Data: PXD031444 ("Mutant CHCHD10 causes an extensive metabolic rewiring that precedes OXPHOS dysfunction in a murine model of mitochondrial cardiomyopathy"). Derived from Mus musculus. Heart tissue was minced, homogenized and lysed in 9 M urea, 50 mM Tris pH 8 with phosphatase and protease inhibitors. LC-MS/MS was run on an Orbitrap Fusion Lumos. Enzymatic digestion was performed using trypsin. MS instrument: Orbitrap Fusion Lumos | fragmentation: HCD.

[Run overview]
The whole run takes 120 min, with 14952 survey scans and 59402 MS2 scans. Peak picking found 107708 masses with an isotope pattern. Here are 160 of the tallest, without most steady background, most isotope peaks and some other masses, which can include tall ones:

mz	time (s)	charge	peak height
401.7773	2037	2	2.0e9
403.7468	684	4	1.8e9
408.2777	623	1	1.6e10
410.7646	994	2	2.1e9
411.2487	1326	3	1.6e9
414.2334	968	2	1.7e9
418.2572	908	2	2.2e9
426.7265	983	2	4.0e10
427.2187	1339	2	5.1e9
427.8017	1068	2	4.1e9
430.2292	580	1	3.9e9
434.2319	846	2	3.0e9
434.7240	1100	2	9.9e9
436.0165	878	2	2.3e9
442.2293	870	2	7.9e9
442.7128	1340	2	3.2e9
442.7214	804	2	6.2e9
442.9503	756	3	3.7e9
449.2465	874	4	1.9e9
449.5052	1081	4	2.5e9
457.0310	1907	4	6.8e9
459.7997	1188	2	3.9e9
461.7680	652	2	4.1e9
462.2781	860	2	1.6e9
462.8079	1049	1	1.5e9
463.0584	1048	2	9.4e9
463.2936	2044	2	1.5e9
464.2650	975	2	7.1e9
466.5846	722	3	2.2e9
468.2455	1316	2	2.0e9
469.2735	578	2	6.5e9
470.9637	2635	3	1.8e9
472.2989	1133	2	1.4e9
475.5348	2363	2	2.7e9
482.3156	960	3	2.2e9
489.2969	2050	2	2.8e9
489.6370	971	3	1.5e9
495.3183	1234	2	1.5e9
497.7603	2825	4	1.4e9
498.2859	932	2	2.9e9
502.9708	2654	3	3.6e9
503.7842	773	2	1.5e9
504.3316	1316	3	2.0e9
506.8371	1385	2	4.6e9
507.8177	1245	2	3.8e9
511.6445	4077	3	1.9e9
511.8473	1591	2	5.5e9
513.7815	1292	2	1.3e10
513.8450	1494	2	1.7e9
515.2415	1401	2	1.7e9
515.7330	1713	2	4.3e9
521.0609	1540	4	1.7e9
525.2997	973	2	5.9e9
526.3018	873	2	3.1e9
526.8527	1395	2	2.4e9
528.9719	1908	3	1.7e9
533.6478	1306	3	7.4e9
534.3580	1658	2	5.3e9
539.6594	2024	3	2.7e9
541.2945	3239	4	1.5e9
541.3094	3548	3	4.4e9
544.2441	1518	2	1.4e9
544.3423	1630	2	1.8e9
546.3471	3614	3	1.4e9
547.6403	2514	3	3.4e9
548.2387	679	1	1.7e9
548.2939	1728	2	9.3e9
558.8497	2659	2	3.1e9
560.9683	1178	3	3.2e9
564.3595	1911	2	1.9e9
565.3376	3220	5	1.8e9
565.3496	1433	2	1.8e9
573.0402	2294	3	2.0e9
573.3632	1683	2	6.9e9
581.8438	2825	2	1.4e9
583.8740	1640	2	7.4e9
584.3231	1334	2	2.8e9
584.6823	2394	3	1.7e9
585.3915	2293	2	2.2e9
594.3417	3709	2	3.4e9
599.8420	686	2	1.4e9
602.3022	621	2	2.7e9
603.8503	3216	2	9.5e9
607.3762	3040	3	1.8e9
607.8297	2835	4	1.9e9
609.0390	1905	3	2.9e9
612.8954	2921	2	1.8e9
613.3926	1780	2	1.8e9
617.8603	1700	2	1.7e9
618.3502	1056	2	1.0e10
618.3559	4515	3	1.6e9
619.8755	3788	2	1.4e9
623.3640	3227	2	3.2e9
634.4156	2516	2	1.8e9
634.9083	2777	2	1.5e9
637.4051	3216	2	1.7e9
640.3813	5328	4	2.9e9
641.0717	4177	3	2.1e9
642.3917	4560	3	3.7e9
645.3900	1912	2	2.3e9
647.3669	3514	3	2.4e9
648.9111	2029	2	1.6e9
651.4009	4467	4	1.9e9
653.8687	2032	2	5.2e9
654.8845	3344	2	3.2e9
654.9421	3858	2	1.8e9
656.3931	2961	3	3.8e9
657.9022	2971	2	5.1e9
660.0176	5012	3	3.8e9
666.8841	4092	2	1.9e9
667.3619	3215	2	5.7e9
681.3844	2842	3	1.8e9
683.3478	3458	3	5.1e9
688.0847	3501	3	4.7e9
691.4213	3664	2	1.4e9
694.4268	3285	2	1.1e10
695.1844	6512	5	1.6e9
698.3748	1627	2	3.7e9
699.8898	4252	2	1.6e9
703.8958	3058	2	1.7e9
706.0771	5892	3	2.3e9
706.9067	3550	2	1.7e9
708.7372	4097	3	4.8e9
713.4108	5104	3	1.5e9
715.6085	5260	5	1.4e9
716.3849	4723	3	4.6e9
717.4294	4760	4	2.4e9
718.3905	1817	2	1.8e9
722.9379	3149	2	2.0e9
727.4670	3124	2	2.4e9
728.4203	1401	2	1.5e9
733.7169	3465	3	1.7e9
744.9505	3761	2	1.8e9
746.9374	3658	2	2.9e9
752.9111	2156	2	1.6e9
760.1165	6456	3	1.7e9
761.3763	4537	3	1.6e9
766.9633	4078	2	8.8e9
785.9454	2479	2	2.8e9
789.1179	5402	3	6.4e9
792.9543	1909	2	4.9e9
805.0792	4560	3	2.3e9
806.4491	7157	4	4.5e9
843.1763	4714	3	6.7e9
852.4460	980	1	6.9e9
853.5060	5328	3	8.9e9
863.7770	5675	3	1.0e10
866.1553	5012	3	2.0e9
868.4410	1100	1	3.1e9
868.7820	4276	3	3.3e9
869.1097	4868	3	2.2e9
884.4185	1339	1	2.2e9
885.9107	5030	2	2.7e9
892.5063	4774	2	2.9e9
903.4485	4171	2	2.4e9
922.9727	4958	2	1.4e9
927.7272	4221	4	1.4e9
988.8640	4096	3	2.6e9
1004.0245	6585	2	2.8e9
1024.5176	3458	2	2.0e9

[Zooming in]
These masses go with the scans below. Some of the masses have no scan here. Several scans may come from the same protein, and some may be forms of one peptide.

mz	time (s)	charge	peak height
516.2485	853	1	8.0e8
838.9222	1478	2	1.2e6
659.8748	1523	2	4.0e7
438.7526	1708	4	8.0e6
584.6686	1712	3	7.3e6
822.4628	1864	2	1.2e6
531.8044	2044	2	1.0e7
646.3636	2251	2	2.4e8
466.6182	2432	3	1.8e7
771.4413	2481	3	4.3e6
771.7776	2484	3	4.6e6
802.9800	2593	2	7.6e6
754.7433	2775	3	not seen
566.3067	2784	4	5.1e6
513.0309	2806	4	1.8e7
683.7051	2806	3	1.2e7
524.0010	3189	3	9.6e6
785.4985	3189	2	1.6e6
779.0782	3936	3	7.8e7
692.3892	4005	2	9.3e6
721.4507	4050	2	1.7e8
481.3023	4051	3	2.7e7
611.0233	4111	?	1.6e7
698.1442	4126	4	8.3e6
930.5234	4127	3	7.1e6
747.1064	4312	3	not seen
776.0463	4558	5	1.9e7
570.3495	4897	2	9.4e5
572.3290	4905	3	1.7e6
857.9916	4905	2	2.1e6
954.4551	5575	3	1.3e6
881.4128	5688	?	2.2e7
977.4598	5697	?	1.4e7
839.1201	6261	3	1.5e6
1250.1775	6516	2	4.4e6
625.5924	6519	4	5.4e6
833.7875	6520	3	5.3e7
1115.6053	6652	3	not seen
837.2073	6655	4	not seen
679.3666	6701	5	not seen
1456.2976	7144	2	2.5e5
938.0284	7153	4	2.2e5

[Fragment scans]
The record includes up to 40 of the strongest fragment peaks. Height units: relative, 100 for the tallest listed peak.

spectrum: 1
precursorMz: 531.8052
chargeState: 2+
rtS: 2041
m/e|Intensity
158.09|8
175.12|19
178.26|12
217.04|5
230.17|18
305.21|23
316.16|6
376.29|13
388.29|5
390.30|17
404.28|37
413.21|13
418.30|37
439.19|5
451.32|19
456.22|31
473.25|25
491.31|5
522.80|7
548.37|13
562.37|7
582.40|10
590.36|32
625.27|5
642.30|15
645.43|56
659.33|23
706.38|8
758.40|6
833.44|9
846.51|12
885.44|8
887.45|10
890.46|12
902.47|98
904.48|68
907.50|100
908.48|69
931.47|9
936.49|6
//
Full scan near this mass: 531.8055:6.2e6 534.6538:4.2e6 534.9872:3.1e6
Rank 1: (tmtpro)-VWPGGSR (prob. 95%)
Source protein: Mth938 domain-containing protein (Aamdc, Q8R0P4)
Interpreted peaks: {"b1": 404.28, "b2": 590.36, "y5-17": 456.22, "y5": 473.25, "whole tag": 305.21, "y6": 659.33, "y1": 175.12, "y6-17": 642.30, "a1": 376.29, "y1-17": 158.09, "p-18(2+)": 522.80, "a2": 562.37}

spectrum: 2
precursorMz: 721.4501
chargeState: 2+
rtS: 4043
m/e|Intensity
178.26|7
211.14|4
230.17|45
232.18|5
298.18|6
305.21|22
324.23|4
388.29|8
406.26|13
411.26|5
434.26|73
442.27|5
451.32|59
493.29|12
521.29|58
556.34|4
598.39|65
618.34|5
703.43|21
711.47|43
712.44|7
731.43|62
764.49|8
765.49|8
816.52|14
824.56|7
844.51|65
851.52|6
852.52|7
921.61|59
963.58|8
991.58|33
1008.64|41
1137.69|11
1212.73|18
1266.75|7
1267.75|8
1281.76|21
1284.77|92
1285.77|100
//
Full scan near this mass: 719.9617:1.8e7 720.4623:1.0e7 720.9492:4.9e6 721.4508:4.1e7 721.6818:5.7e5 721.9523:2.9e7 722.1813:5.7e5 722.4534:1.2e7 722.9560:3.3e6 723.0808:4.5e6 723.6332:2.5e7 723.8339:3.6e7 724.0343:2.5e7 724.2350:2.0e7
Rank 1: (tmtpro)-ESPLLFK(tmtpro) (prob. 99%)
Source protein: Moesin (Msn, P26041)
Interpreted peaks: {"b1": 434.26, "b5": 844.51, "y2": 598.39, "b4": 731.43, "y1": 451.32, "y5": 921.61, "b2": 521.29, "y3": 711.47, "y6": 1008.64, "b6": 991.58, "whole tag": 305.21, "a4": 703.43, "a5": 816.52, "a1": 406.26, "a2": 493.29, "a6": 963.58, "p-18(2+)": 712.44, "y4": 824.56, "internal-SPL": 298.18, "internal-SPLL": 411.26, "b3": 618.34, "internal-PL": 211.14, "internal-PLL": 324.23}

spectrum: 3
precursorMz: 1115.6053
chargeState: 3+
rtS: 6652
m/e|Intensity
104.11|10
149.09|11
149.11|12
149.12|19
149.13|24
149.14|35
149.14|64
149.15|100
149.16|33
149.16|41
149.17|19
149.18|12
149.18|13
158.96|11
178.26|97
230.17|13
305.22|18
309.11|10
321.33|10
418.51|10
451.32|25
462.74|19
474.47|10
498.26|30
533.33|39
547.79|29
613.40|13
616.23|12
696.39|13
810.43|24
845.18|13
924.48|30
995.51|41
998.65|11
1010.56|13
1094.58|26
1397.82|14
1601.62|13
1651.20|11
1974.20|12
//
Rank 1: (tmtpro)-LDYNNAVMYDFLALGDINK(tmtpro)DK(tmtpro) (prob. 99%)
Source protein: Protein FAM234A (Fam234a, Q8C0Z1)
Interpreted peaks: {"b6": 995.51, "b2": 533.33, "b5": 924.48, "b7": 1094.58, "y1": 451.32, "b4": 810.43, "whole tag": 305.22, "y7": 1397.82, "y5(2+)": 613.40, "b3": 696.39, "y3": 998.65}

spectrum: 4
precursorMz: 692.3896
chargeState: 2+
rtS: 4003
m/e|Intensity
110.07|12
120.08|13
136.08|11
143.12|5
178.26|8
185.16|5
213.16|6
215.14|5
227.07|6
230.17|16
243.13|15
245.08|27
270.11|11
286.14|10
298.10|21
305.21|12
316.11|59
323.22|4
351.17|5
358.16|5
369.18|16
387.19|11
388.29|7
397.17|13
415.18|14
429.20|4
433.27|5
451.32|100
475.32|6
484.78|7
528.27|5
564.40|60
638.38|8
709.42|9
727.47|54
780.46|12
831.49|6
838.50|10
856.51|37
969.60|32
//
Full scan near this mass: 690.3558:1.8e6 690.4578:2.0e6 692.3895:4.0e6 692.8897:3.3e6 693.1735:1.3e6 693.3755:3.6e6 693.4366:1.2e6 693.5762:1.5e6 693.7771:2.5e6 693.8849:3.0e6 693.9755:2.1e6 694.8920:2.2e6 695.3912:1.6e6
Rank 1: EDAVLEYLK(tmtpro) (prob. 99%)
Source protein: Moesin (Msn, P26041)
Interpreted peaks: {"y1": 451.32, "y2": 564.40, "b3": 316.11, "y3": 727.47, "y4": 856.51, "y5": 969.60, "b2": 245.08, "b3-18": 298.10, "internal-LE": 243.13, "b4": 415.18, "b4-18": 397.17, "whole tag": 305.21, "Imm-Y": 136.08, "a4": 387.19, "internal-DAV": 286.14, "y4-18": 838.50, "b2-18": 227.07, "internal-VL": 213.16, "internal-LE-28": 215.14, "b5": 528.27, "internal-VL-28": 185.16}

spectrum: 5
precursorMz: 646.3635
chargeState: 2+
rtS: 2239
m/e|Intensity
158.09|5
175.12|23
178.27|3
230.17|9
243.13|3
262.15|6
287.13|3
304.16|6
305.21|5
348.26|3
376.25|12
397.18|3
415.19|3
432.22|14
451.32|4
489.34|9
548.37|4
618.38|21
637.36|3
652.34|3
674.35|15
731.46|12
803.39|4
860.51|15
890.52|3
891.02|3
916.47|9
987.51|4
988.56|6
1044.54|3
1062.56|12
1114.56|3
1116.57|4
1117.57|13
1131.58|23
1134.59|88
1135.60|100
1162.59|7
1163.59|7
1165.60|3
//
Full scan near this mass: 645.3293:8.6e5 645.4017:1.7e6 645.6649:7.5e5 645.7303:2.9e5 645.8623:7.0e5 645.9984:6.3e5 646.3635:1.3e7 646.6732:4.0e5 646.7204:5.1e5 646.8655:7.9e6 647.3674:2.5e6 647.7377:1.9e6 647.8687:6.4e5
Rank 1: (tmtpro)-ALELEQER (prob. 99%)
Source protein: Moesin (Msn, P26041) (or a close relative)
Interpreted peaks: {"y1": 175.12, "b3": 618.38, "y5": 674.35, "b5": 860.51, "y3": 432.22, "b1": 376.25, "b4": 731.46, "y7": 916.47, "b2": 489.34, "b6": 988.56, "y2": 304.16, "whole tag": 305.21, "y1-17": 158.09, "y6": 803.39, "y3-17": 415.19, "y2-17": 287.13, "a1": 348.26, "p-18(2+)": 637.36}

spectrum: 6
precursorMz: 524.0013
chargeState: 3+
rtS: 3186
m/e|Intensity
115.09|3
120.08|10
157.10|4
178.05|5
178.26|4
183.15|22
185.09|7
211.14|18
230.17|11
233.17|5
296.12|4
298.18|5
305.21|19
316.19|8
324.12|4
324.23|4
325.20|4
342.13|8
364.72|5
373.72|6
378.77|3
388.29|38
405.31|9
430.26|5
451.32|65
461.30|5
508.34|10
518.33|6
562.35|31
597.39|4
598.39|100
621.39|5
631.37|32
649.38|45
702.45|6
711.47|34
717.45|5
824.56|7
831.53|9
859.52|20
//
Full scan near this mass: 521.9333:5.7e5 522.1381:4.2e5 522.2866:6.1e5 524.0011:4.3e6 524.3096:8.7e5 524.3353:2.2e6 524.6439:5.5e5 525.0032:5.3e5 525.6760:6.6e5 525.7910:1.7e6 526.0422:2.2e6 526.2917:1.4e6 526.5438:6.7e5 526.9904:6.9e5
Relative to scan 2, the neutral mass is about 128.10 Da heavier. Recurring here: scan 2's y1, y2, y3 and y4. Shifted by that mass: that scan's b1 to 562.35 (b2 here), b2 to 649.38 (b3 here), b4 to 859.52 (b5 here).
Rank 1: K(tmtpro)ESPLLFK(tmtpro) (prob. 85%); or (tmtpro)-KESPLLFK(tmtpro) (prob. 10%)
Source protein: Moesin (Msn, P26041)
Interpreted peaks (top candidate): {"y2": 598.39, "y1": 451.32, "b3": 649.38, "y3": 711.47, "b3-18": 631.37, "b2": 562.35, "internal-PL-28": 183.15, "b5": 859.52, "whole tag": 305.21, "internal-PL": 211.14, "Imm-F": 120.08, "a1": 405.31, "a5": 831.53, "b3-18(2+)": 316.19, "internal-SP": 185.09, "y4": 824.56, "p-17(3+)": 518.33, "b4(2+)": 373.72, "internal-SPL": 298.18, "y5(2+)": 461.30, "b5(2+)": 430.26, "b4-18(2+)": 364.72, "a3": 621.39, "internal-PLL": 324.23, "b3(2+)": 325.20, "internal-SP-28": 157.10}

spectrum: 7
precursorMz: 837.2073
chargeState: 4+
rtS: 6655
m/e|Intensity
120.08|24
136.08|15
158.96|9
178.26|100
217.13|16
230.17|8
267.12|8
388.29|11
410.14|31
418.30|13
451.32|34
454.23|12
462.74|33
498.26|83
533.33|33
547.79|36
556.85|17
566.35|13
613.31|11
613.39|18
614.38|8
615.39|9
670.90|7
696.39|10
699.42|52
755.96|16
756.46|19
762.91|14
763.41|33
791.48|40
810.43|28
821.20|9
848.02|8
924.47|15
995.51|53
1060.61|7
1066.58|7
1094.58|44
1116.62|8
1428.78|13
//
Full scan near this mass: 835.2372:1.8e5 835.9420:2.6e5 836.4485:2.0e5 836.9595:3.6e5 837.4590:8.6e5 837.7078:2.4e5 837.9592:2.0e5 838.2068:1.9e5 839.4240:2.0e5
Rank 1: (tmtpro)-LDYNNAVMYDFLALGDINK(tmtpro)DK(tmtpro) selected as M+1 (prob. 99%)
Source protein: Protein FAM234A (Fam234a, Q8C0Z1)
Interpreted peaks: {"b6": 995.51, "y7(2+)": 699.42, "b7": 1094.58, "y9(2+)": 791.48, "y1": 451.32, "b2": 533.33, "internal-MYD": 410.14, "b4": 810.43, "Imm-F": 120.08, "y8(2+)+i": 756.46, "y5(2+)": 613.39, "y4(2+)": 556.85, "y8(2+)": 755.96, "b5": 924.47, "Imm-Y": 136.08, "y2": 566.35, "b1": 418.30, "b3": 696.39, "y10(2+)": 848.02, "a7": 1066.58, "y6(2+)": 670.90, "y13(2+)": 1060.61}

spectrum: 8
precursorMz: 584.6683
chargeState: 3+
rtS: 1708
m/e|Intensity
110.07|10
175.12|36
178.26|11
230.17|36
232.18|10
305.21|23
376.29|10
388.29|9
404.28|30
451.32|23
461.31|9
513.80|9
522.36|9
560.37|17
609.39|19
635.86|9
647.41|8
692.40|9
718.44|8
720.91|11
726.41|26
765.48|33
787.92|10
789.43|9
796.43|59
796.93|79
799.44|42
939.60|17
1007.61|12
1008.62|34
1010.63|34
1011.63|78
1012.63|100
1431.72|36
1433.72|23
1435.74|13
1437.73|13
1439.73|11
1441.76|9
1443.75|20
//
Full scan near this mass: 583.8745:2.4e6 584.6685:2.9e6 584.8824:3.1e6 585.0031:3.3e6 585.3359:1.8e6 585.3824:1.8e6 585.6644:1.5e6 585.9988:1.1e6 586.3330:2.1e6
Rank 1: (tmtpro)-C(cam)EK(tmtpro)PFLGHR (prob. 90%)
Source protein: LIM and senescent cell antigen-like-containing domain protein 1 (Lims1, Q99JW4) (or a close relative)
Interpreted peaks: {"y1": 175.12, "y6": 726.41, "whole tag": 305.21, "b7(2+)": 720.91, "Imm-H": 110.07, "b3(2+)": 513.80, "b6(2+)": 692.40, "b5(2+)": 635.86}

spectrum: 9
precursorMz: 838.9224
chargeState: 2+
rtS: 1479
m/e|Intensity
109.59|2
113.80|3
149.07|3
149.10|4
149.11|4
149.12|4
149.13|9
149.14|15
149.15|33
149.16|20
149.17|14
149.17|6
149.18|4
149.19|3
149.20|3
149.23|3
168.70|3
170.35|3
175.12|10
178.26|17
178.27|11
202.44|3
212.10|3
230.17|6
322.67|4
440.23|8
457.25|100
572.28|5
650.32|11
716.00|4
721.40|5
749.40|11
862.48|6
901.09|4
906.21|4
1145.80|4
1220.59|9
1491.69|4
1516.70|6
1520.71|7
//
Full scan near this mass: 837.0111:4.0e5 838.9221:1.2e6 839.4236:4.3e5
Rank 1: (tmtpro)-C(cam)NAVINEDPNAR (prob. 99%)
Source protein: Kinesin-like protein KIF1C (Kif1c, O35071)
Interpreted peaks: {"y4": 457.25, "b4": 749.40, "b3": 650.32, "y1": 175.12, "b8": 1220.59, "y4-17": 440.23, "b5": 862.48, "y5": 572.28, "a4": 721.40, "internal-PN": 212.10}

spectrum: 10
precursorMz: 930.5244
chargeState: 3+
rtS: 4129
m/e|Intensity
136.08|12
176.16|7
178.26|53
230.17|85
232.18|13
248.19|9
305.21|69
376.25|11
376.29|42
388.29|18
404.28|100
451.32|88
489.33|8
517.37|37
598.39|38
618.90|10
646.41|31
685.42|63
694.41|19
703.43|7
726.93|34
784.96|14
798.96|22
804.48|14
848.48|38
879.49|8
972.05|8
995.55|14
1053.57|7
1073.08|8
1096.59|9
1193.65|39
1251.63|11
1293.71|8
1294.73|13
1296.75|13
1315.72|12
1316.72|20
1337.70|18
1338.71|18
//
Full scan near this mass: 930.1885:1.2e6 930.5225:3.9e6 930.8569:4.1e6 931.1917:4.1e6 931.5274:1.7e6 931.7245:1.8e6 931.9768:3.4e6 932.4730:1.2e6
Rank 1: (tmtpro)-VIEGTK(tmtpro)TDGSPTFYSFK(tmtpro) (prob. 99%)
Source protein: Kininogen-1 (Kng1, O08677)
Interpreted peaks: {"b1": 404.28, "y1": 451.32, "whole tag": 305.21, "y3": 685.42, "a1": 376.29, "y7": 1193.65, "y2": 598.39, "y4": 848.48, "b2": 517.37, "b8(2+)": 726.93, "b3": 646.41, "b10(2+)": 798.96, "y9+i": 1338.71, "y9": 1337.70, "y5": 995.55, "b5": 804.48, "Imm-Y": 136.08, "b6(2+)": 618.90, "b4": 703.43}

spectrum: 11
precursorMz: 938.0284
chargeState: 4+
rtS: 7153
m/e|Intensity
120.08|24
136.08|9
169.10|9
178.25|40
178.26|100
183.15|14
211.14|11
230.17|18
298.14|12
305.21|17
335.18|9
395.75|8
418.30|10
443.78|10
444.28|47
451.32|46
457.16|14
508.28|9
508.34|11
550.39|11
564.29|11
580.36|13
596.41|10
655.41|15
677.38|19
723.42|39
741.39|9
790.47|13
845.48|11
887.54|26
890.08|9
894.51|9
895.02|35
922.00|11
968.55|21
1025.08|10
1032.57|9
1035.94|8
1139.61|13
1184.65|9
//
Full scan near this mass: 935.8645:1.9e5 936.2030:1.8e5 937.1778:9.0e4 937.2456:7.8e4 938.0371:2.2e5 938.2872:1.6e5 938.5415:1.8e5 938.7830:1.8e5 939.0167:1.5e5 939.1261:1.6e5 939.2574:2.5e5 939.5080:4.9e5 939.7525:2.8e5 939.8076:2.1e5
Rank 1: (tmtpro)-LFGFK(tmtpro)EDPFVFIPEDDPLFPPIEK(tmtpro) (prob. 90%)
Source protein: RNA cytosine C(5)-methyltransferase NSUN2 (Nsun2, Q1HFZ0)
Interpreted peaks: {"y5(2+)": 444.28, "y1": 451.32, "b7(2+)": 723.42, "b10(2+)": 895.02, "Imm-F": 120.08, "b11(2+)": 968.55, "internal-K(tmtpro)ED": 677.38, "whole tag": 305.21, "internal-PEDD": 457.16, "y2": 580.36, "b9(2+)": 845.48, "b1": 418.30, "b12(2+)": 1025.08, "y4(2+)": 395.75}

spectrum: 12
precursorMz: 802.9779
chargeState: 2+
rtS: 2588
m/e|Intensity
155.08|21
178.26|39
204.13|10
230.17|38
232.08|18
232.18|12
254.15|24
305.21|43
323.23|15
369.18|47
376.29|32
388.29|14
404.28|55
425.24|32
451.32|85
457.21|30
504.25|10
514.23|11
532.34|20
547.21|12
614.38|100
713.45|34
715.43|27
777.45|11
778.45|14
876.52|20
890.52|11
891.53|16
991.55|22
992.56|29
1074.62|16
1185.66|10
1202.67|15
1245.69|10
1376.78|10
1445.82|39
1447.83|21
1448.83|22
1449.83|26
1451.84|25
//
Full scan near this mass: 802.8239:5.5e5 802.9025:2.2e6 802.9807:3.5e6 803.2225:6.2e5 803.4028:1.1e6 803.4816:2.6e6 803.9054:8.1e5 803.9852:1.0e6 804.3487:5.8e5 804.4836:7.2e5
Rank 1: (tmtpro)-VQGSTLTYK(tmtpro) (prob. 99%)
Source protein: Mth938 domain-containing protein (Aamdc, Q8R0P4)
Interpreted peaks: {"y2": 614.38, "y1": 451.32, "b1": 404.28, "whole tag": 305.21, "a1": 376.29, "y3": 715.43, "b2": 532.34, "b5": 777.45, "b6": 890.52}

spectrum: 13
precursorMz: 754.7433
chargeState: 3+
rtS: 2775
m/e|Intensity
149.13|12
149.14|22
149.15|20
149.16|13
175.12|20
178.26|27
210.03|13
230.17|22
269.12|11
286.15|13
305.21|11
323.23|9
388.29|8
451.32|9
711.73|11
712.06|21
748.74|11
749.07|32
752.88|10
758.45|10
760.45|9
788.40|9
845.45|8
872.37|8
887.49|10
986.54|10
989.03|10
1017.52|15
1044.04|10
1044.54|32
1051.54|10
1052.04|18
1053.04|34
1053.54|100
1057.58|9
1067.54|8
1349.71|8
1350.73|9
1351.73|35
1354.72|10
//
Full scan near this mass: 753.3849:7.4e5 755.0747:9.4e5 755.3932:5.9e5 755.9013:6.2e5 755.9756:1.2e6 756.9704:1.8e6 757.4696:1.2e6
Rank 1: ERQEAEEAK(tmtpro)EALLQASR (prob. 85%); or other (prob. 15%)
Source protein: Moesin (Msn, P26041)
Interpreted peaks: {"y16(3+)+i": 712.06, "y1": 175.12, "b2": 286.15, "y16(3+)": 711.73, "p-18(3+)": 748.74, "whole tag": 305.21, "b2-17": 269.12, "y8": 887.49, "y15(2+)": 989.03, "b10(2+)": 752.88, "y7": 758.45, "b11(2+)": 788.40, "y11(2+)": 760.45, "b7": 872.37}

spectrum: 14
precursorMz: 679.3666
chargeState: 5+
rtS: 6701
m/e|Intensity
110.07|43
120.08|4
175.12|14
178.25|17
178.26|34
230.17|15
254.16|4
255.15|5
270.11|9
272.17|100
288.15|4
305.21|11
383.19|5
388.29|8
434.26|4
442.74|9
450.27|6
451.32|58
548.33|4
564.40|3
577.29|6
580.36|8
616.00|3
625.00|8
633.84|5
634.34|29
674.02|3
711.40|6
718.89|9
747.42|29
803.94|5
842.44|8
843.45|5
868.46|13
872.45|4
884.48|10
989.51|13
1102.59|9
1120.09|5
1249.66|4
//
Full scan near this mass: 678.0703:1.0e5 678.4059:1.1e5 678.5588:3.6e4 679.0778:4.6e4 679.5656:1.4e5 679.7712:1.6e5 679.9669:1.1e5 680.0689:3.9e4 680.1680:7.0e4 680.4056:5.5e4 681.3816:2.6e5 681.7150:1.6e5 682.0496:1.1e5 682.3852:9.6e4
Rank 1: (tmtpro)-EAELHPGDLLGLGEHFLFMYK(tmtpro)DPR (prob. 99%)
Source protein: Ras-interacting protein 1 (Rasip1, Q3U0S6)
Interpreted peaks: {"y2": 272.17, "Imm-H": 110.07, "b4": 747.42, "b3": 634.34, "y1": 175.12, "b14(2+)": 868.46, "whole tag": 305.21, "b5": 884.48, "internal-PGD": 270.11, "b11(2+)": 718.89, "b5(2+)": 442.74, "b15(3+)": 625.00, "internal-MYK(tmtpro)D": 842.44, "b8(2+)": 577.29, "internal-YK(tmtpro)D": 711.40, "b13(2+)": 803.94, "b9(2+)": 633.84, "internal-PGDL": 383.19, "y2-17": 255.15, "Imm-F": 120.08, "b1": 434.26, "y2-18": 254.16, "internal-K(tmtpro)D": 548.33, "b16(3+)": 674.02}

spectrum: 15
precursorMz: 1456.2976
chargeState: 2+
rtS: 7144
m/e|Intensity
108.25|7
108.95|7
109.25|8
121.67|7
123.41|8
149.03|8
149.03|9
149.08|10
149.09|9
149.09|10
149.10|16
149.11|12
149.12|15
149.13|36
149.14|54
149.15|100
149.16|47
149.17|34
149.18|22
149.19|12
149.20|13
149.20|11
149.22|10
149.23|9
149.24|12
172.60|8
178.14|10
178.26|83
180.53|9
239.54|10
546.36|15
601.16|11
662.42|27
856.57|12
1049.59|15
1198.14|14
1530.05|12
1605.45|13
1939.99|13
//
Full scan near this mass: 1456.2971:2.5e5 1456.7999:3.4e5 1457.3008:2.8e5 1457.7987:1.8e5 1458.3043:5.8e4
Rank 1: (tmtpro)-GLAFIQDPDGYWIEILNPNK(tmtpro) (prob. 60%); or other (prob. 40%)
Source protein: Lactoylglutathione lyase (Glo1, Q9CPU0), if the peptide is right
Interpreted peaks: {"y3": 662.42, "b3": 546.36, "b7": 1049.59}

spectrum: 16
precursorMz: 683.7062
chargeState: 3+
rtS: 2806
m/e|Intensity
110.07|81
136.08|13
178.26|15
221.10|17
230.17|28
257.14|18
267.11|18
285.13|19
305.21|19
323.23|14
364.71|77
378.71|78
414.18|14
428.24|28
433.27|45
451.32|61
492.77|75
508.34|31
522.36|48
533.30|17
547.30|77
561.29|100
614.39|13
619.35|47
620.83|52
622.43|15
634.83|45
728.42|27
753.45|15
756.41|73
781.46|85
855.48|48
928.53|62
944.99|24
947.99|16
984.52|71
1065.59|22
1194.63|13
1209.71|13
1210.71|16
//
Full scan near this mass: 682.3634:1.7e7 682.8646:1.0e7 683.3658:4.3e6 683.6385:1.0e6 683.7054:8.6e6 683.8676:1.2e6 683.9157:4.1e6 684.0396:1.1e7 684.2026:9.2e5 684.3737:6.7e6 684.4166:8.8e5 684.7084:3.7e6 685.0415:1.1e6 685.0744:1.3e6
Rank 1: (tmtpro)-QWHVEHFVC(cam)AK(tmtpro) (prob. 99%)
Source protein: LIM and senescent cell antigen-like-containing domain protein 1 (Lims1, Q99JW4) (or a close relative)
Interpreted peaks: {"b6(2+)": 561.29, "y4": 781.46, "Imm-H": 110.07, "b3(2+)": 378.71, "b5(2+)": 492.77, "b3": 756.41, "b5": 984.52, "y5": 928.53, "y1": 451.32, "b4": 855.48, "y2": 522.36, "b2": 619.35, "b7(2+)": 634.83, "b1": 433.27, "b4(2+)": 428.24, "a3": 728.42, "y6": 1065.59, "internal-HF": 285.13, "whole tag": 305.21, "internal-EH": 267.11, "internal-HF-28": 257.14, "y6(2+)": 533.30, "internal-EHF": 414.18, "y7": 1194.63}

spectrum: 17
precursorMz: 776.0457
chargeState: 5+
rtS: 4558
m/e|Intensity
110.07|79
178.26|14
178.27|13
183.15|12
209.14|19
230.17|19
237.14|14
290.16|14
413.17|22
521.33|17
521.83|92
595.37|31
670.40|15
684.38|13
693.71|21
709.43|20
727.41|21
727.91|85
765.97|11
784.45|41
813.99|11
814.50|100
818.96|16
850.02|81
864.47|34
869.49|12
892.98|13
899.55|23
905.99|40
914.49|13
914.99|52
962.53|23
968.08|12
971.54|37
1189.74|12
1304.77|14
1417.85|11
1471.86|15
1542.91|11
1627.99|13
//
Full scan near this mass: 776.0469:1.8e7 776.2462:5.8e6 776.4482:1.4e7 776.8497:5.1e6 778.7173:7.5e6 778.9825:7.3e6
Rank 1: (tmtpro)-ASFK(tmtpro)PAEDLC(cam)TLHVAPILDNQAVAVK(tmtpro)R (prob. 99%)
Source protein: Podocalyxin (Podxl, Q9R0M4)
Interpreted peaks: {"y12(2+)": 814.50, "b4(2+)": 521.83, "b8(2+)": 727.91, "y13(2+)": 850.02, "Imm-H": 110.07, "b11(2+)": 914.99, "b9(2+)": 784.45, "b11-18(2+)": 905.99, "b12(2+)": 971.54, "b10(2+)": 864.47, "y8(2+)": 595.37, "y14(2+)": 899.55, "b12-18(2+)": 962.53, "internal-PAED": 413.17, "b13(3+)": 693.71, "y10(2+)": 709.43, "internal-HV-28": 209.14, "b7(2+)": 670.40, "internal-HV": 237.14, "y9": 1304.77, "y12": 1627.99, "y8": 1189.74, "y15(2+)": 968.08, "y10": 1417.85, "y11(2+)": 765.97}

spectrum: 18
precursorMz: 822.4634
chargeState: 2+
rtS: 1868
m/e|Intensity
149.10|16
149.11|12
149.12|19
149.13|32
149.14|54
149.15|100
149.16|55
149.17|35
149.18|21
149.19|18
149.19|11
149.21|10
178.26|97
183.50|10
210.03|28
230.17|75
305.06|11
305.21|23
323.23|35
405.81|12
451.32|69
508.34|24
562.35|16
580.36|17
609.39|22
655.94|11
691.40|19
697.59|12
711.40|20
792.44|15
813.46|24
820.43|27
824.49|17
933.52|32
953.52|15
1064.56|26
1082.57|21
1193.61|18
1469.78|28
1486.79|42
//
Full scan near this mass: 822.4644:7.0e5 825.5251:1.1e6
Rank 1: EK(tmtpro)EELMEK(tmtpro) (prob. 99%)
Source protein: Moesin (Msn, P26041)
Interpreted peaks: {"y1": 451.32, "b5": 933.52, "b4": 820.43, "b6": 1064.56, "p-18(2+)": 813.46, "whole tag": 305.21, "y6": 1082.57, "y3": 711.40, "b3": 691.40, "b7": 1193.61, "y4": 824.49, "y2": 580.36, "b2": 562.35, "a4": 792.44, "y5": 953.52}

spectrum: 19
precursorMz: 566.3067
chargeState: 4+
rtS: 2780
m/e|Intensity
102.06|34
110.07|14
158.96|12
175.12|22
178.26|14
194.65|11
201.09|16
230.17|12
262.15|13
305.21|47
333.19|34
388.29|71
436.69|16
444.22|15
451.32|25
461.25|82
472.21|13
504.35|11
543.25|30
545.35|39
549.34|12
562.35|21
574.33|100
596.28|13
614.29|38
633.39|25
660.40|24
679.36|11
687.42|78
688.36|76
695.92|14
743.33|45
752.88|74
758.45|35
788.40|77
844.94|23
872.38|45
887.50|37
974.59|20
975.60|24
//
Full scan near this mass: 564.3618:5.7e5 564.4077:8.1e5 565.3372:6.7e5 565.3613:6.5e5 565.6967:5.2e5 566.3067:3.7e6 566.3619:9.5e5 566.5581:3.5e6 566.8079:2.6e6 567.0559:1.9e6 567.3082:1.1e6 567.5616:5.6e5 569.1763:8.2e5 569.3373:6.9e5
Same neutral mass as scan 13, at another charge and at about the same time. Recurring here: scan 13's b7, b10(2+), b11(2+), y1, y7 and y8.
Rank 1: ERQEAEEAK(tmtpro)EALLQASR (prob. 99%)
Source protein: Moesin (Msn, P26041)
Interpreted peaks: {"y5": 574.33, "y4": 461.25, "y6": 687.42, "b11(2+)": 788.40, "b9(2+)": 688.36, "b10(2+)": 752.88, "whole tag": 305.21, "b7": 872.38, "b6": 743.33, "b5": 614.29, "y8": 887.50, "y7": 758.45, "y3": 333.19, "a1": 102.06, "b4": 543.25, "internal-EAK(tmtpro)": 633.39, "y9(2+)": 660.40, "b12(2+)": 844.94, "y1": 175.12, "internal-K(tmtpro)E": 562.35, "internal-EA": 201.09, "b7(2+)": 436.69, "y4-17": 444.22, "y10(2+)": 695.92, "b8(2+)": 472.21, "y2": 262.15, "b5-18": 596.28, "b9-18(2+)": 679.36, "internal-AK(tmtpro)": 504.35}

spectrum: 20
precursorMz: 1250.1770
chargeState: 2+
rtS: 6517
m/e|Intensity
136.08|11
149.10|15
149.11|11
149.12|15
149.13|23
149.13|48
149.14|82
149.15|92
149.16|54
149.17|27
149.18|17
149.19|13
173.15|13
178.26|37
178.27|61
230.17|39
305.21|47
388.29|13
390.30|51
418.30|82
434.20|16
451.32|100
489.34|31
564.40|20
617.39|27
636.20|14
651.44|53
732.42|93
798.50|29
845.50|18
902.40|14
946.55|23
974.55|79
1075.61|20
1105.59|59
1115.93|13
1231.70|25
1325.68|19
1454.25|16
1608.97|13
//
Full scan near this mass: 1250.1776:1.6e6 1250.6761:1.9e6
Rank 1: (tmtpro)-IAQDLEMYGVNYFSIK(tmtpro) (prob. 99%)
Source protein: Moesin (Msn, P26041)
Interpreted peaks: {"y1": 451.32, "b4": 732.42, "b1": 418.30, "b6": 974.55, "b7": 1105.59, "y3": 651.44, "a1": 390.30, "whole tag": 305.21, "b2": 489.34, "y4": 798.50, "b3": 617.39, "y8": 1231.70, "a6": 946.55, "y2": 564.40, "y6": 1075.61, "b9": 1325.68, "b5": 845.50, "internal-YGVN": 434.20, "Imm-Y": 136.08}

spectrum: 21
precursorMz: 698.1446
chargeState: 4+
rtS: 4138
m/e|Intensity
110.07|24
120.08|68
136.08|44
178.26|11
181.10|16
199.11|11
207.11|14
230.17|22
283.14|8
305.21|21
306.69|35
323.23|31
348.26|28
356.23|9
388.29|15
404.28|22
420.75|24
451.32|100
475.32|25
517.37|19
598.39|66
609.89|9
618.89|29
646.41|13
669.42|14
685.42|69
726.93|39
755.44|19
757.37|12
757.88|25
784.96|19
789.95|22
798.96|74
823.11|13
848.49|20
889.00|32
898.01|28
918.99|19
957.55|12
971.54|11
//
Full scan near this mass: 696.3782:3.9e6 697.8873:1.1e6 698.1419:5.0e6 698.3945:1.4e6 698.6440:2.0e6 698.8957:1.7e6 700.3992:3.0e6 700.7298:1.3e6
Same neutral mass as scan 10, in a different charge state and at about the same time. Recurring here: scan 10's b3, b6(2+), b8(2+), b10(2+), y1, y2, y3 and y4.
Rank 1: (tmtpro)-VIEGTK(tmtpro)TDGSPTFYSFK(tmtpro) (prob. 99%)
Source protein: Kininogen-1 (Kng1, O08677)
Interpreted peaks: {"y1": 451.32, "b10(2+)": 798.96, "y3": 685.42, "Imm-F": 120.08, "y2": 598.39, "Imm-Y": 136.08, "b8(2+)": 726.93, "b12-18(2+)": 889.00, "b6(2+)": 618.89, "b12(2+)": 898.01, "b10-18(2+)": 789.95, "b1": 404.28, "whole tag": 305.21, "y4": 848.49, "b9(2+)": 755.44, "b2": 517.37, "internal-PT-18": 181.10, "b7(2+)": 669.42, "b3": 646.41, "b13(2+)": 971.54, "internal-PT": 199.11, "b6-18(2+)": 609.89}

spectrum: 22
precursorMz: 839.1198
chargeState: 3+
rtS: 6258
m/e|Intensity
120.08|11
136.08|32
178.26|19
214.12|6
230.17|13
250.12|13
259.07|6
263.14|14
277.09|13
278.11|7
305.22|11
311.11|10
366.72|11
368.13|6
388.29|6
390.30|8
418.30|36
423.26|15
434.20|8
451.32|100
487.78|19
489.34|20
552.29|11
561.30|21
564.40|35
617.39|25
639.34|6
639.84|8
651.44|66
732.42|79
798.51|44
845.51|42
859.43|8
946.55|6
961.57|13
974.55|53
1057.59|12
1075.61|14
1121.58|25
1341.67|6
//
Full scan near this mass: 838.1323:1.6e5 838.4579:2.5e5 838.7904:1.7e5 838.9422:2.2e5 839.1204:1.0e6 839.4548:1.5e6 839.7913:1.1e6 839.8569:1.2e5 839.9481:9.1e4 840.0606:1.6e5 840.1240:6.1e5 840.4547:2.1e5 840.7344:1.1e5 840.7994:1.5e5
Compared with scan 20, the neutral mass is about 16.00 Da heavier. Shared peaks include scan 20's b4, b5, b6, y1, y2, y3, y4 and y6. Shifted by that mass: that scan's b7 to 1121.58, b9 to 1341.67.
Rank 1: (tmtpro)-IAQDLEM(ox)YGVNYFSIK(tmtpro) (prob. 99%)
Source protein: Moesin (Msn, P26041)
Interpreted peaks: {"y1": 451.32, "b4": 732.42, "y3": 651.44, "b6": 974.55, "y4": 798.51, "b5": 845.51, "b1": 418.30, "y2": 564.40, "Imm-Y": 136.08, "b7": 1121.58, "b3": 617.39, "b2": 489.34, "y6": 1075.61, "y5": 961.57, "internal-NY-28": 250.12, "internal-EM(ox)": 277.09, "b7-64": 1057.59, "whole tag": 305.22, "Imm-F": 120.08, "internal-M(ox)Y": 311.11, "a1": 390.30, "internal-YGVN": 434.20, "internal-NY": 278.11, "internal-EM(ox)-18": 259.07, "internal-M(ox)YG": 368.13, "a6": 946.55, "b9": 1341.67, "internal-VN": 214.12}

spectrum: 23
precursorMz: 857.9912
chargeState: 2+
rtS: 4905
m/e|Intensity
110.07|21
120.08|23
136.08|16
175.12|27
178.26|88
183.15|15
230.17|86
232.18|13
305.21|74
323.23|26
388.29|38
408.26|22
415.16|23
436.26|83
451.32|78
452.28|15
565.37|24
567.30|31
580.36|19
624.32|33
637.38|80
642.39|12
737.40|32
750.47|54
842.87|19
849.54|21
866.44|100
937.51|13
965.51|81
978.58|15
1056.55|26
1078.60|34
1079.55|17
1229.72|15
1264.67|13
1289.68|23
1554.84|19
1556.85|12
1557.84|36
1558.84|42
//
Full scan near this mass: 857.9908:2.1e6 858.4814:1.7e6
Rank 1: (tmtpro)-MMGLEVLGEK(tmtpro) (prob. 99%)
Source protein: RNA cytosine C(5)-methyltransferase NSUN2 (Nsun2, Q1HFZ0)
Interpreted peaks: {"b5": 866.44, "b1": 436.26, "b6": 965.51, "y3": 637.38, "y1": 451.32, "whole tag": 305.21, "y4": 750.47, "b7": 1078.60, "b3": 624.32, "b4": 737.40, "b2": 567.30, "a1": 408.26, "y5": 849.54, "y2": 580.36, "y6": 978.58, "a6": 937.51, "b9": 1264.67}

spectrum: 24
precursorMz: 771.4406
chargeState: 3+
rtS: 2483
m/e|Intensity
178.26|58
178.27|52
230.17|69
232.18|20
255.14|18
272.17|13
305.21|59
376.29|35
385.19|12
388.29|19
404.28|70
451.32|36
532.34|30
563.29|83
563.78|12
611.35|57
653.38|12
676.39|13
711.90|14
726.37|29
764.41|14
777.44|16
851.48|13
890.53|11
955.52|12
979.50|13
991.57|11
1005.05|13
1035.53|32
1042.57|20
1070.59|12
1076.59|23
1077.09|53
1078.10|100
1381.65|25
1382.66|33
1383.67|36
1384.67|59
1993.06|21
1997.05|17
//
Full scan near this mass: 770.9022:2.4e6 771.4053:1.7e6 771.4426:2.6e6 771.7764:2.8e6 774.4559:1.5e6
Compared with scan 12, the neutral mass is about 707.36 Da heavier. Shared peaks include that scan's b1, b2, b5, b6 and y1.
Rank 1: (tmtpro)-VQGSTLTYK(tmtpro)DC(cam)K(tmtpro) (prob. 99%)
Source protein: Mth938 domain-containing protein (Aamdc, Q8R0P4)
Interpreted peaks: {"b1": 404.28, "whole tag": 305.21, "y2": 611.35, "y1": 451.32, "a1": 376.29, "b2": 532.34, "y3": 726.37, "b5": 777.44, "y6(2+)": 711.90, "b4": 676.39, "b10(2+)": 851.48, "b6": 890.53, "b7": 991.57}

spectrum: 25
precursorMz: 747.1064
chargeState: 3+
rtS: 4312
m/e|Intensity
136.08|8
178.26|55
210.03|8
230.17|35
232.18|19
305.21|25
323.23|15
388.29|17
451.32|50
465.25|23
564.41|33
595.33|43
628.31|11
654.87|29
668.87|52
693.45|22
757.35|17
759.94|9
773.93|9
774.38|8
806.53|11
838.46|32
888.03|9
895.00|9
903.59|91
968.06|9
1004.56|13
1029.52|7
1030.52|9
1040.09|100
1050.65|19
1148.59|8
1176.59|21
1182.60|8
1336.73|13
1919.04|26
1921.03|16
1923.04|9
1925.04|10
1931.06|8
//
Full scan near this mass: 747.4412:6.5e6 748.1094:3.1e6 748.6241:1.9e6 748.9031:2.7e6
Rank 1: (tmtpro)-C(cam)YEK(tmtpro)FPLELK(tmtpro) (prob. 99%)
Source protein: LIM and senescent cell antigen-like-containing domain protein 1 (Lims1, Q99JW4)
Interpreted peaks: {"y5": 903.59, "b5(2+)": 668.87, "y1": 451.32, "b4(2+)": 595.33, "y2": 564.41, "b8(2+)": 838.46, "whole tag": 305.21, "b1": 465.25, "y3": 693.45, "y6": 1050.65, "b3": 757.35, "b5": 1336.73, "y4": 806.53, "b2": 628.31, "b9(2+)": 895.00, "y9(2+)": 888.03, "b7(2+)": 773.93, "Imm-Y": 136.08}

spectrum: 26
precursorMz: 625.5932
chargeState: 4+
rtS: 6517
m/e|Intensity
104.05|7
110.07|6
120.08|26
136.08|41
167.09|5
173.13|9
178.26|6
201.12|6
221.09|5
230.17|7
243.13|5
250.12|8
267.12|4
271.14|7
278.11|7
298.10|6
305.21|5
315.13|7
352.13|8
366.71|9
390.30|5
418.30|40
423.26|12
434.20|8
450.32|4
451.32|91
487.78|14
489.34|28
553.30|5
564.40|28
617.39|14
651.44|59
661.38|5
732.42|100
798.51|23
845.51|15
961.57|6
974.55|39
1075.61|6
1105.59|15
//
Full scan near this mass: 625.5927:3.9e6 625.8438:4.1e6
Same neutral mass as scan 20, in a different charge state and at about the same time. The peaks in common include scan 20's b5, b6, b7, y1, y2, y3, y4 and y6.
Rank 1: (tmtpro)-IAQDLEMYGVNYFSIK(tmtpro) (prob. 99%)
Source protein: Moesin (Msn, P26041)
Interpreted peaks: {"b4": 732.42, "y1": 451.32, "y3": 651.44, "Imm-Y": 136.08, "b1": 418.30, "b6": 974.55, "y2": 564.40, "b2": 489.34, "Imm-F": 120.08, "y4": 798.51, "b5": 845.51, "b7": 1105.59, "b3": 617.39, "internal-SI-28": 173.13, "internal-YGVN": 434.20, "internal-NY-28": 250.12, "internal-MYG": 352.13, "Imm-M": 104.05, "internal-AQD": 315.13, "internal-GVN": 271.14, "internal-NY": 278.11, "y6": 1075.61, "y5": 961.57, "internal-SI": 201.12, "internal-LE": 243.13, "a1": 390.30, "whole tag": 305.21, "internal-YG": 221.09}

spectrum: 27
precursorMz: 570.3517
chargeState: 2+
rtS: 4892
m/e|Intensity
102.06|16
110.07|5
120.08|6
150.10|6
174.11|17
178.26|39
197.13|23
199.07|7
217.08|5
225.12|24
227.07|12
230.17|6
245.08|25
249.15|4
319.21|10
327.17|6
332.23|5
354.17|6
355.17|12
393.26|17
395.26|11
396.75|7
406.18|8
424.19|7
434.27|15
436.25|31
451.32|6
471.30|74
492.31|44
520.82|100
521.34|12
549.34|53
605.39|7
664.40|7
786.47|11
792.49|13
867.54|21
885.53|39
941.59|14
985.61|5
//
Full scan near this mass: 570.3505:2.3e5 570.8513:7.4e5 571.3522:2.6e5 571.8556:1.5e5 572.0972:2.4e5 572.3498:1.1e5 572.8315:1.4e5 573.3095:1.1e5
Rank 1: no reliable match

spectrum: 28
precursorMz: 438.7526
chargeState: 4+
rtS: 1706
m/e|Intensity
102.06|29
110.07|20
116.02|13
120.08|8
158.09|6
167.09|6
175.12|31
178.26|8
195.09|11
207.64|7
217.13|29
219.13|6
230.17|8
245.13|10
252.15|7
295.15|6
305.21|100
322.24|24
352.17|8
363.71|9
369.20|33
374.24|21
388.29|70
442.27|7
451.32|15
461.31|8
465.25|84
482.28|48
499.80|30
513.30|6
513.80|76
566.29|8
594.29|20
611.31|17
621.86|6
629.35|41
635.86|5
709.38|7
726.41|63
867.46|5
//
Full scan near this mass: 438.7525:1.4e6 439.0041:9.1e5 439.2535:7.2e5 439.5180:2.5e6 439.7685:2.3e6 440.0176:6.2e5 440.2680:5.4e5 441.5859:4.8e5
Same neutral mass as scan 8, at another charge and at about the same time. Recurring here: that scan's b3(2+), b5(2+), y1 and y6.
Rank 1: (tmtpro)-C(cam)EK(tmtpro)PFLGHR (prob. 99%)
Source protein: LIM and senescent cell antigen-like-containing domain protein 1 (Lims1, Q99JW4) (or a close relative)
Interpreted peaks: {"whole tag": 305.21, "b1": 465.25, "b3(2+)": 513.80, "y6": 726.41, "y4": 482.28, "y5": 629.35, "y3": 369.20, "y1": 175.12, "Imm-E": 102.06, "internal-PF-28": 217.13, "Imm-H": 110.07, "b2": 594.29, "internal-GH": 195.09, "internal-PF": 245.13, "y6(2+)": 363.71, "y3-17": 352.17, "a2": 566.29, "Imm-F": 120.08, "y6-17": 709.38, "y2-17": 295.15, "internal-GH-28": 167.09, "y1-17": 158.09, "b5(2+)": 635.86}

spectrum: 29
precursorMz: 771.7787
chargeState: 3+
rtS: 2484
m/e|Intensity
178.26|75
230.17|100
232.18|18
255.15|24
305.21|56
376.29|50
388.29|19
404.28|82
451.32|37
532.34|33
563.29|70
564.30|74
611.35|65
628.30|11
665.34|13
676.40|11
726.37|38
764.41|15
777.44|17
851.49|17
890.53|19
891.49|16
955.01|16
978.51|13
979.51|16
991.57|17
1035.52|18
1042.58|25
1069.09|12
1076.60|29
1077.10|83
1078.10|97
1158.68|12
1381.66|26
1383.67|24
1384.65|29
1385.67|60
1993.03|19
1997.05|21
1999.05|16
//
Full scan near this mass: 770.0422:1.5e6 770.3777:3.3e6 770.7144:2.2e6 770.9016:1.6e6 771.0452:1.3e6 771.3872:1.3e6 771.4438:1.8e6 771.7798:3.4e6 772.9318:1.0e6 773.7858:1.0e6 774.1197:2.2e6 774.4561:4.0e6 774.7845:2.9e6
Rank 1: (tmtpro)-VQGSTLTYK(tmtpro)DC(cam)K(tmtpro) selected as M+1 (prob. 99%)
Source protein: Mth938 domain-containing protein (Aamdc, Q8R0P4)
Interpreted peaks: {"b1": 404.28, "y2": 611.35, "whole tag": 305.21, "a1": 376.29, "y3": 726.37, "y1": 451.32, "b2": 532.34, "b6": 890.53, "b7": 991.57, "b10(2+)": 851.49, "b5": 777.44, "y11(2+)": 955.01, "y4": 1158.68, "b4": 676.40}

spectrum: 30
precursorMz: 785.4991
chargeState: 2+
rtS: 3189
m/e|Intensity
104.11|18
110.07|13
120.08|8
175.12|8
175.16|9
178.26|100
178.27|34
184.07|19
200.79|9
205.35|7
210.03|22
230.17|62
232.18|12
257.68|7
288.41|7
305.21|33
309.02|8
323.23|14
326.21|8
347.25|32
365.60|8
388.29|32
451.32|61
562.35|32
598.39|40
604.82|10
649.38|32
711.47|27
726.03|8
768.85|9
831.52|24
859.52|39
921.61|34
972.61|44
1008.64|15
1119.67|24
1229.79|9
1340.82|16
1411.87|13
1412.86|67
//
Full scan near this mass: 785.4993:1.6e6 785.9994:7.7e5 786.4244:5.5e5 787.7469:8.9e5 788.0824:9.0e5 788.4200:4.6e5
Same neutral mass as scan 6, in a different charge state and at about the same time. Shared peaks include scan 6's b2, b3, b5, y1, y2 and y3.
Rank 1: K(tmtpro)ESPLLFK(tmtpro) (prob. 60%); or (tmtpro)-KESPLLFK(tmtpro) (prob. 10%); or other (prob. 30%)
Source protein: Moesin (Msn, P26041), if the peptide is right
Interpreted peaks (top candidate): {"y1": 451.32, "b6": 972.61, "y2": 598.39, "b5": 859.52, "y5": 921.61, "whole tag": 305.21, "b3": 649.38, "b2": 562.35, "y3": 711.47, "a5": 831.52, "b7": 1119.67, "y6": 1008.64, "Imm-F": 120.08}

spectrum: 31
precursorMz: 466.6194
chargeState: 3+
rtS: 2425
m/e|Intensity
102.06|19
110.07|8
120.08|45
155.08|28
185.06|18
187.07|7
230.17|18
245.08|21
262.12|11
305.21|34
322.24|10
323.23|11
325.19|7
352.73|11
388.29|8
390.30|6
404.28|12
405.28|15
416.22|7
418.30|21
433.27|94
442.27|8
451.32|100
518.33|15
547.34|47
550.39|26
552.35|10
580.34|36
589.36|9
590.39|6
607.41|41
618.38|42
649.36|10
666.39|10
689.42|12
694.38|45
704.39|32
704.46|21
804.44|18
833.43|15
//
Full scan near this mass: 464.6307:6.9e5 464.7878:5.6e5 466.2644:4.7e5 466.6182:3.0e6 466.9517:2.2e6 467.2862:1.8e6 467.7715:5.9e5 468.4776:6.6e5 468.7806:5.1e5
Rank 1: (tmtpro)-QFNPGVK(tmtpro) (prob. 99%)
Source protein: Kininogen-1 (Kng1, O08677)
Interpreted peaks: {"y1": 451.32, "b1": 433.27, "b3": 694.38, "Imm-F": 120.08, "y3": 607.41, "b2": 580.34, "whole tag": 305.21, "internal-PG": 155.08, "y2": 550.39, "y4": 704.46, "a1": 405.28, "internal-FN": 262.12, "y4(2+)": 352.73, "a2": 552.35, "a3": 666.39, "y3-17": 590.39}

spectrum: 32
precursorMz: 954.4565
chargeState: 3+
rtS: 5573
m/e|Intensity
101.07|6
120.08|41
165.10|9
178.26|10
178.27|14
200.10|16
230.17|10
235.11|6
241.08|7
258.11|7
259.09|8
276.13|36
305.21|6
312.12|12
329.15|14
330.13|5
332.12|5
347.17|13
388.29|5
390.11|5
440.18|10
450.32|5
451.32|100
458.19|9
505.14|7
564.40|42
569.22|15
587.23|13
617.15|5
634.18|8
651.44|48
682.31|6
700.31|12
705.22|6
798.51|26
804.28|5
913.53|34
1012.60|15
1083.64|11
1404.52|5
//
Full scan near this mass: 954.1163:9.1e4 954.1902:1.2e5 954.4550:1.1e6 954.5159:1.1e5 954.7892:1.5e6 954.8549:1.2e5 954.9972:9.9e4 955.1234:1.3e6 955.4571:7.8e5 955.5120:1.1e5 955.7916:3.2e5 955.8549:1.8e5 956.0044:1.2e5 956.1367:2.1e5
Rank 1: EEAQEIDC(cam)NDEAVFQAVDFSLK(tmtpro) (prob. 99%)
Source protein: Kininogen-1 (Kng1, O08677)
Interpreted peaks: {"y1": 451.32, "y3": 651.44, "y2": 564.40, "Imm-F": 120.08, "internal-FQ": 276.13, "y5": 913.53, "y4": 798.51, "internal-AQ": 200.10, "b5-18": 569.22, "y6": 1012.60, "internal-EAQ": 329.15, "internal-FQA": 347.17, "b5": 587.23, "b3-18": 312.12, "b6": 700.31, "y7": 1083.64, "b4-18": 440.18, "b4": 458.19, "b2": 259.09, "internal-QE": 258.11, "b2-18": 241.08, "internal-DC(cam)ND": 505.14, "Imm-Q": 101.07, "internal-FS": 235.11, "whole tag": 305.21, "b6-18": 682.31, "internal-DC(cam)N": 390.11, "b12": 1404.52, "b3": 330.13}

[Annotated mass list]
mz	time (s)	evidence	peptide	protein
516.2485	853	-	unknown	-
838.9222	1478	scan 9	(tmtpro)-C(cam)NAVINEDPNAR	Kif1c
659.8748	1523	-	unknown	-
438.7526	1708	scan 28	(tmtpro)-C(cam)EK(tmtpro)PFLGHR	Lims1 (or a close relative)
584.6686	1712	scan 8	(tmtpro)-C(cam)EK(tmtpro)PFLGHR	Lims1 (or a close relative)
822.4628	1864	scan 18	EK(tmtpro)EELMEK(tmtpro)	Msn
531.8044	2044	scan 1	(tmtpro)-VWPGGSR	Aamdc
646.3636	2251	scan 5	(tmtpro)-ALELEQER	Msn (or a close relative)
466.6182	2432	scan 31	(tmtpro)-QFNPGVK(tmtpro)	Kng1
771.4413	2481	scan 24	(tmtpro)-VQGSTLTYK(tmtpro)DC(cam)K(tmtpro)	Aamdc
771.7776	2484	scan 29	(tmtpro)-VQGSTLTYK(tmtpro)DC(cam)K(tmtpro) selected as M+1	Aamdc
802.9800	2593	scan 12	(tmtpro)-VQGSTLTYK(tmtpro)	Aamdc
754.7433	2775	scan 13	ERQEAEEAK(tmtpro)EALLQASR	Msn
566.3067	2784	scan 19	ERQEAEEAK(tmtpro)EALLQASR	Msn
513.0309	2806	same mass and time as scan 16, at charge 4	(tmtpro)-QWHVEHFVC(cam)AK(tmtpro)	Lims1 (or a close relative)
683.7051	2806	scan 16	(tmtpro)-QWHVEHFVC(cam)AK(tmtpro)	Lims1 (or a close relative)
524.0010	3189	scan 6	K(tmtpro)ESPLLFK(tmtpro) (site uncertain)	Msn
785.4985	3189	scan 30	K(tmtpro)ESPLLFK(tmtpro) (uncertain)	Msn, if the peptide is right
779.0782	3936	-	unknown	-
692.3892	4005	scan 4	EDAVLEYLK(tmtpro)	Msn
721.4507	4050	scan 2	(tmtpro)-ESPLLFK(tmtpro)	Msn
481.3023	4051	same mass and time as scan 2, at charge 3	(tmtpro)-ESPLLFK(tmtpro)	Msn
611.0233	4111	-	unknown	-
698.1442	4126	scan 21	(tmtpro)-VIEGTK(tmtpro)TDGSPTFYSFK(tmtpro)	Kng1
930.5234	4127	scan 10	(tmtpro)-VIEGTK(tmtpro)TDGSPTFYSFK(tmtpro)	Kng1
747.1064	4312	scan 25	(tmtpro)-C(cam)YEK(tmtpro)FPLELK(tmtpro)	Lims1
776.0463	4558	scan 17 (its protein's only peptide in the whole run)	(tmtpro)-ASFK(tmtpro)PAEDLC(cam)TLHVAPILDNQAVAVK(tmtpro)R	Podxl (rests on one peptide)
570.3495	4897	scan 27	unknown	-
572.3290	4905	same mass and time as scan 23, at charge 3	(tmtpro)-MMGLEVLGEK(tmtpro)	Nsun2
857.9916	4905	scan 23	(tmtpro)-MMGLEVLGEK(tmtpro)	Nsun2
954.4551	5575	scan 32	EEAQEIDC(cam)NDEAVFQAVDFSLK(tmtpro)	Kng1
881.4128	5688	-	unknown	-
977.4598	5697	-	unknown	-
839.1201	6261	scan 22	(tmtpro)-IAQDLEM(ox)YGVNYFSIK(tmtpro)	Msn
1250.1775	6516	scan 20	(tmtpro)-IAQDLEMYGVNYFSIK(tmtpro)	Msn
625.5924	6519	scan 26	(tmtpro)-IAQDLEMYGVNYFSIK(tmtpro)	Msn
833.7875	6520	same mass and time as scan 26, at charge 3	(tmtpro)-IAQDLEMYGVNYFSIK(tmtpro)	Msn
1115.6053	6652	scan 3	(tmtpro)-LDYNNAVMYDFLALGDINK(tmtpro)DK(tmtpro)	Fam234a
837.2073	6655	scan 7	(tmtpro)-LDYNNAVMYDFLALGDINK(tmtpro)DK(tmtpro) selected as M+1	Fam234a
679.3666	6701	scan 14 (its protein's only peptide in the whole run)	(tmtpro)-EAELHPGDLLGLGEHFLFMYK(tmtpro)DPR	Rasip1 (rests on one peptide)
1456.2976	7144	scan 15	(tmtpro)-GLAFIQDPDGYWIEILNPNK(tmtpro) (uncertain)	Glo1, if the peptide is right
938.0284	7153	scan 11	(tmtpro)-LFGFK(tmtpro)EDPFVFIPEDDPLFPPIEK(tmtpro)	Nsun2

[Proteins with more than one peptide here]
- Scans 1, 12, 24 and 29: 3 peptides of Mth938 domain-containing protein (Aamdc, Q8R0P4). These scans cover residues 16-34 of its 122 residues.
- Scans 2, 4, 5, 6, 13, 18, 19, 20, 22 and 26: 7 peptides of Moesin (Msn, P26041). These scans cover residues 72-79, 185-209, 343-350, 372-379 and 392-408 of its 577 residues. 1 of the peptides could also come from a close relative. Scan 30 may belong here too.
- Scans 8, 16, 25 and 28: 3 peptides of LIM and senescent cell antigen-like-containing domain protein 1 (Lims1, Q99JW4). These scans cover residues 211-230 and 303-312 of its 325 residues. 2 of the peptides could also come from a close relative.
- Scans 10, 21, 31 and 32: 3 peptides of Kininogen-1 (Kng1, O08677). These scans cover residues 21-49 and 59-75 of its 661 residues.
- Scans 11 and 23: 2 peptides of RNA cytosine C(5)-methyltransferase NSUN2 (Nsun2, Q1HFZ0). These scans cover residues 511-534 and 700-709 of its 757 residues.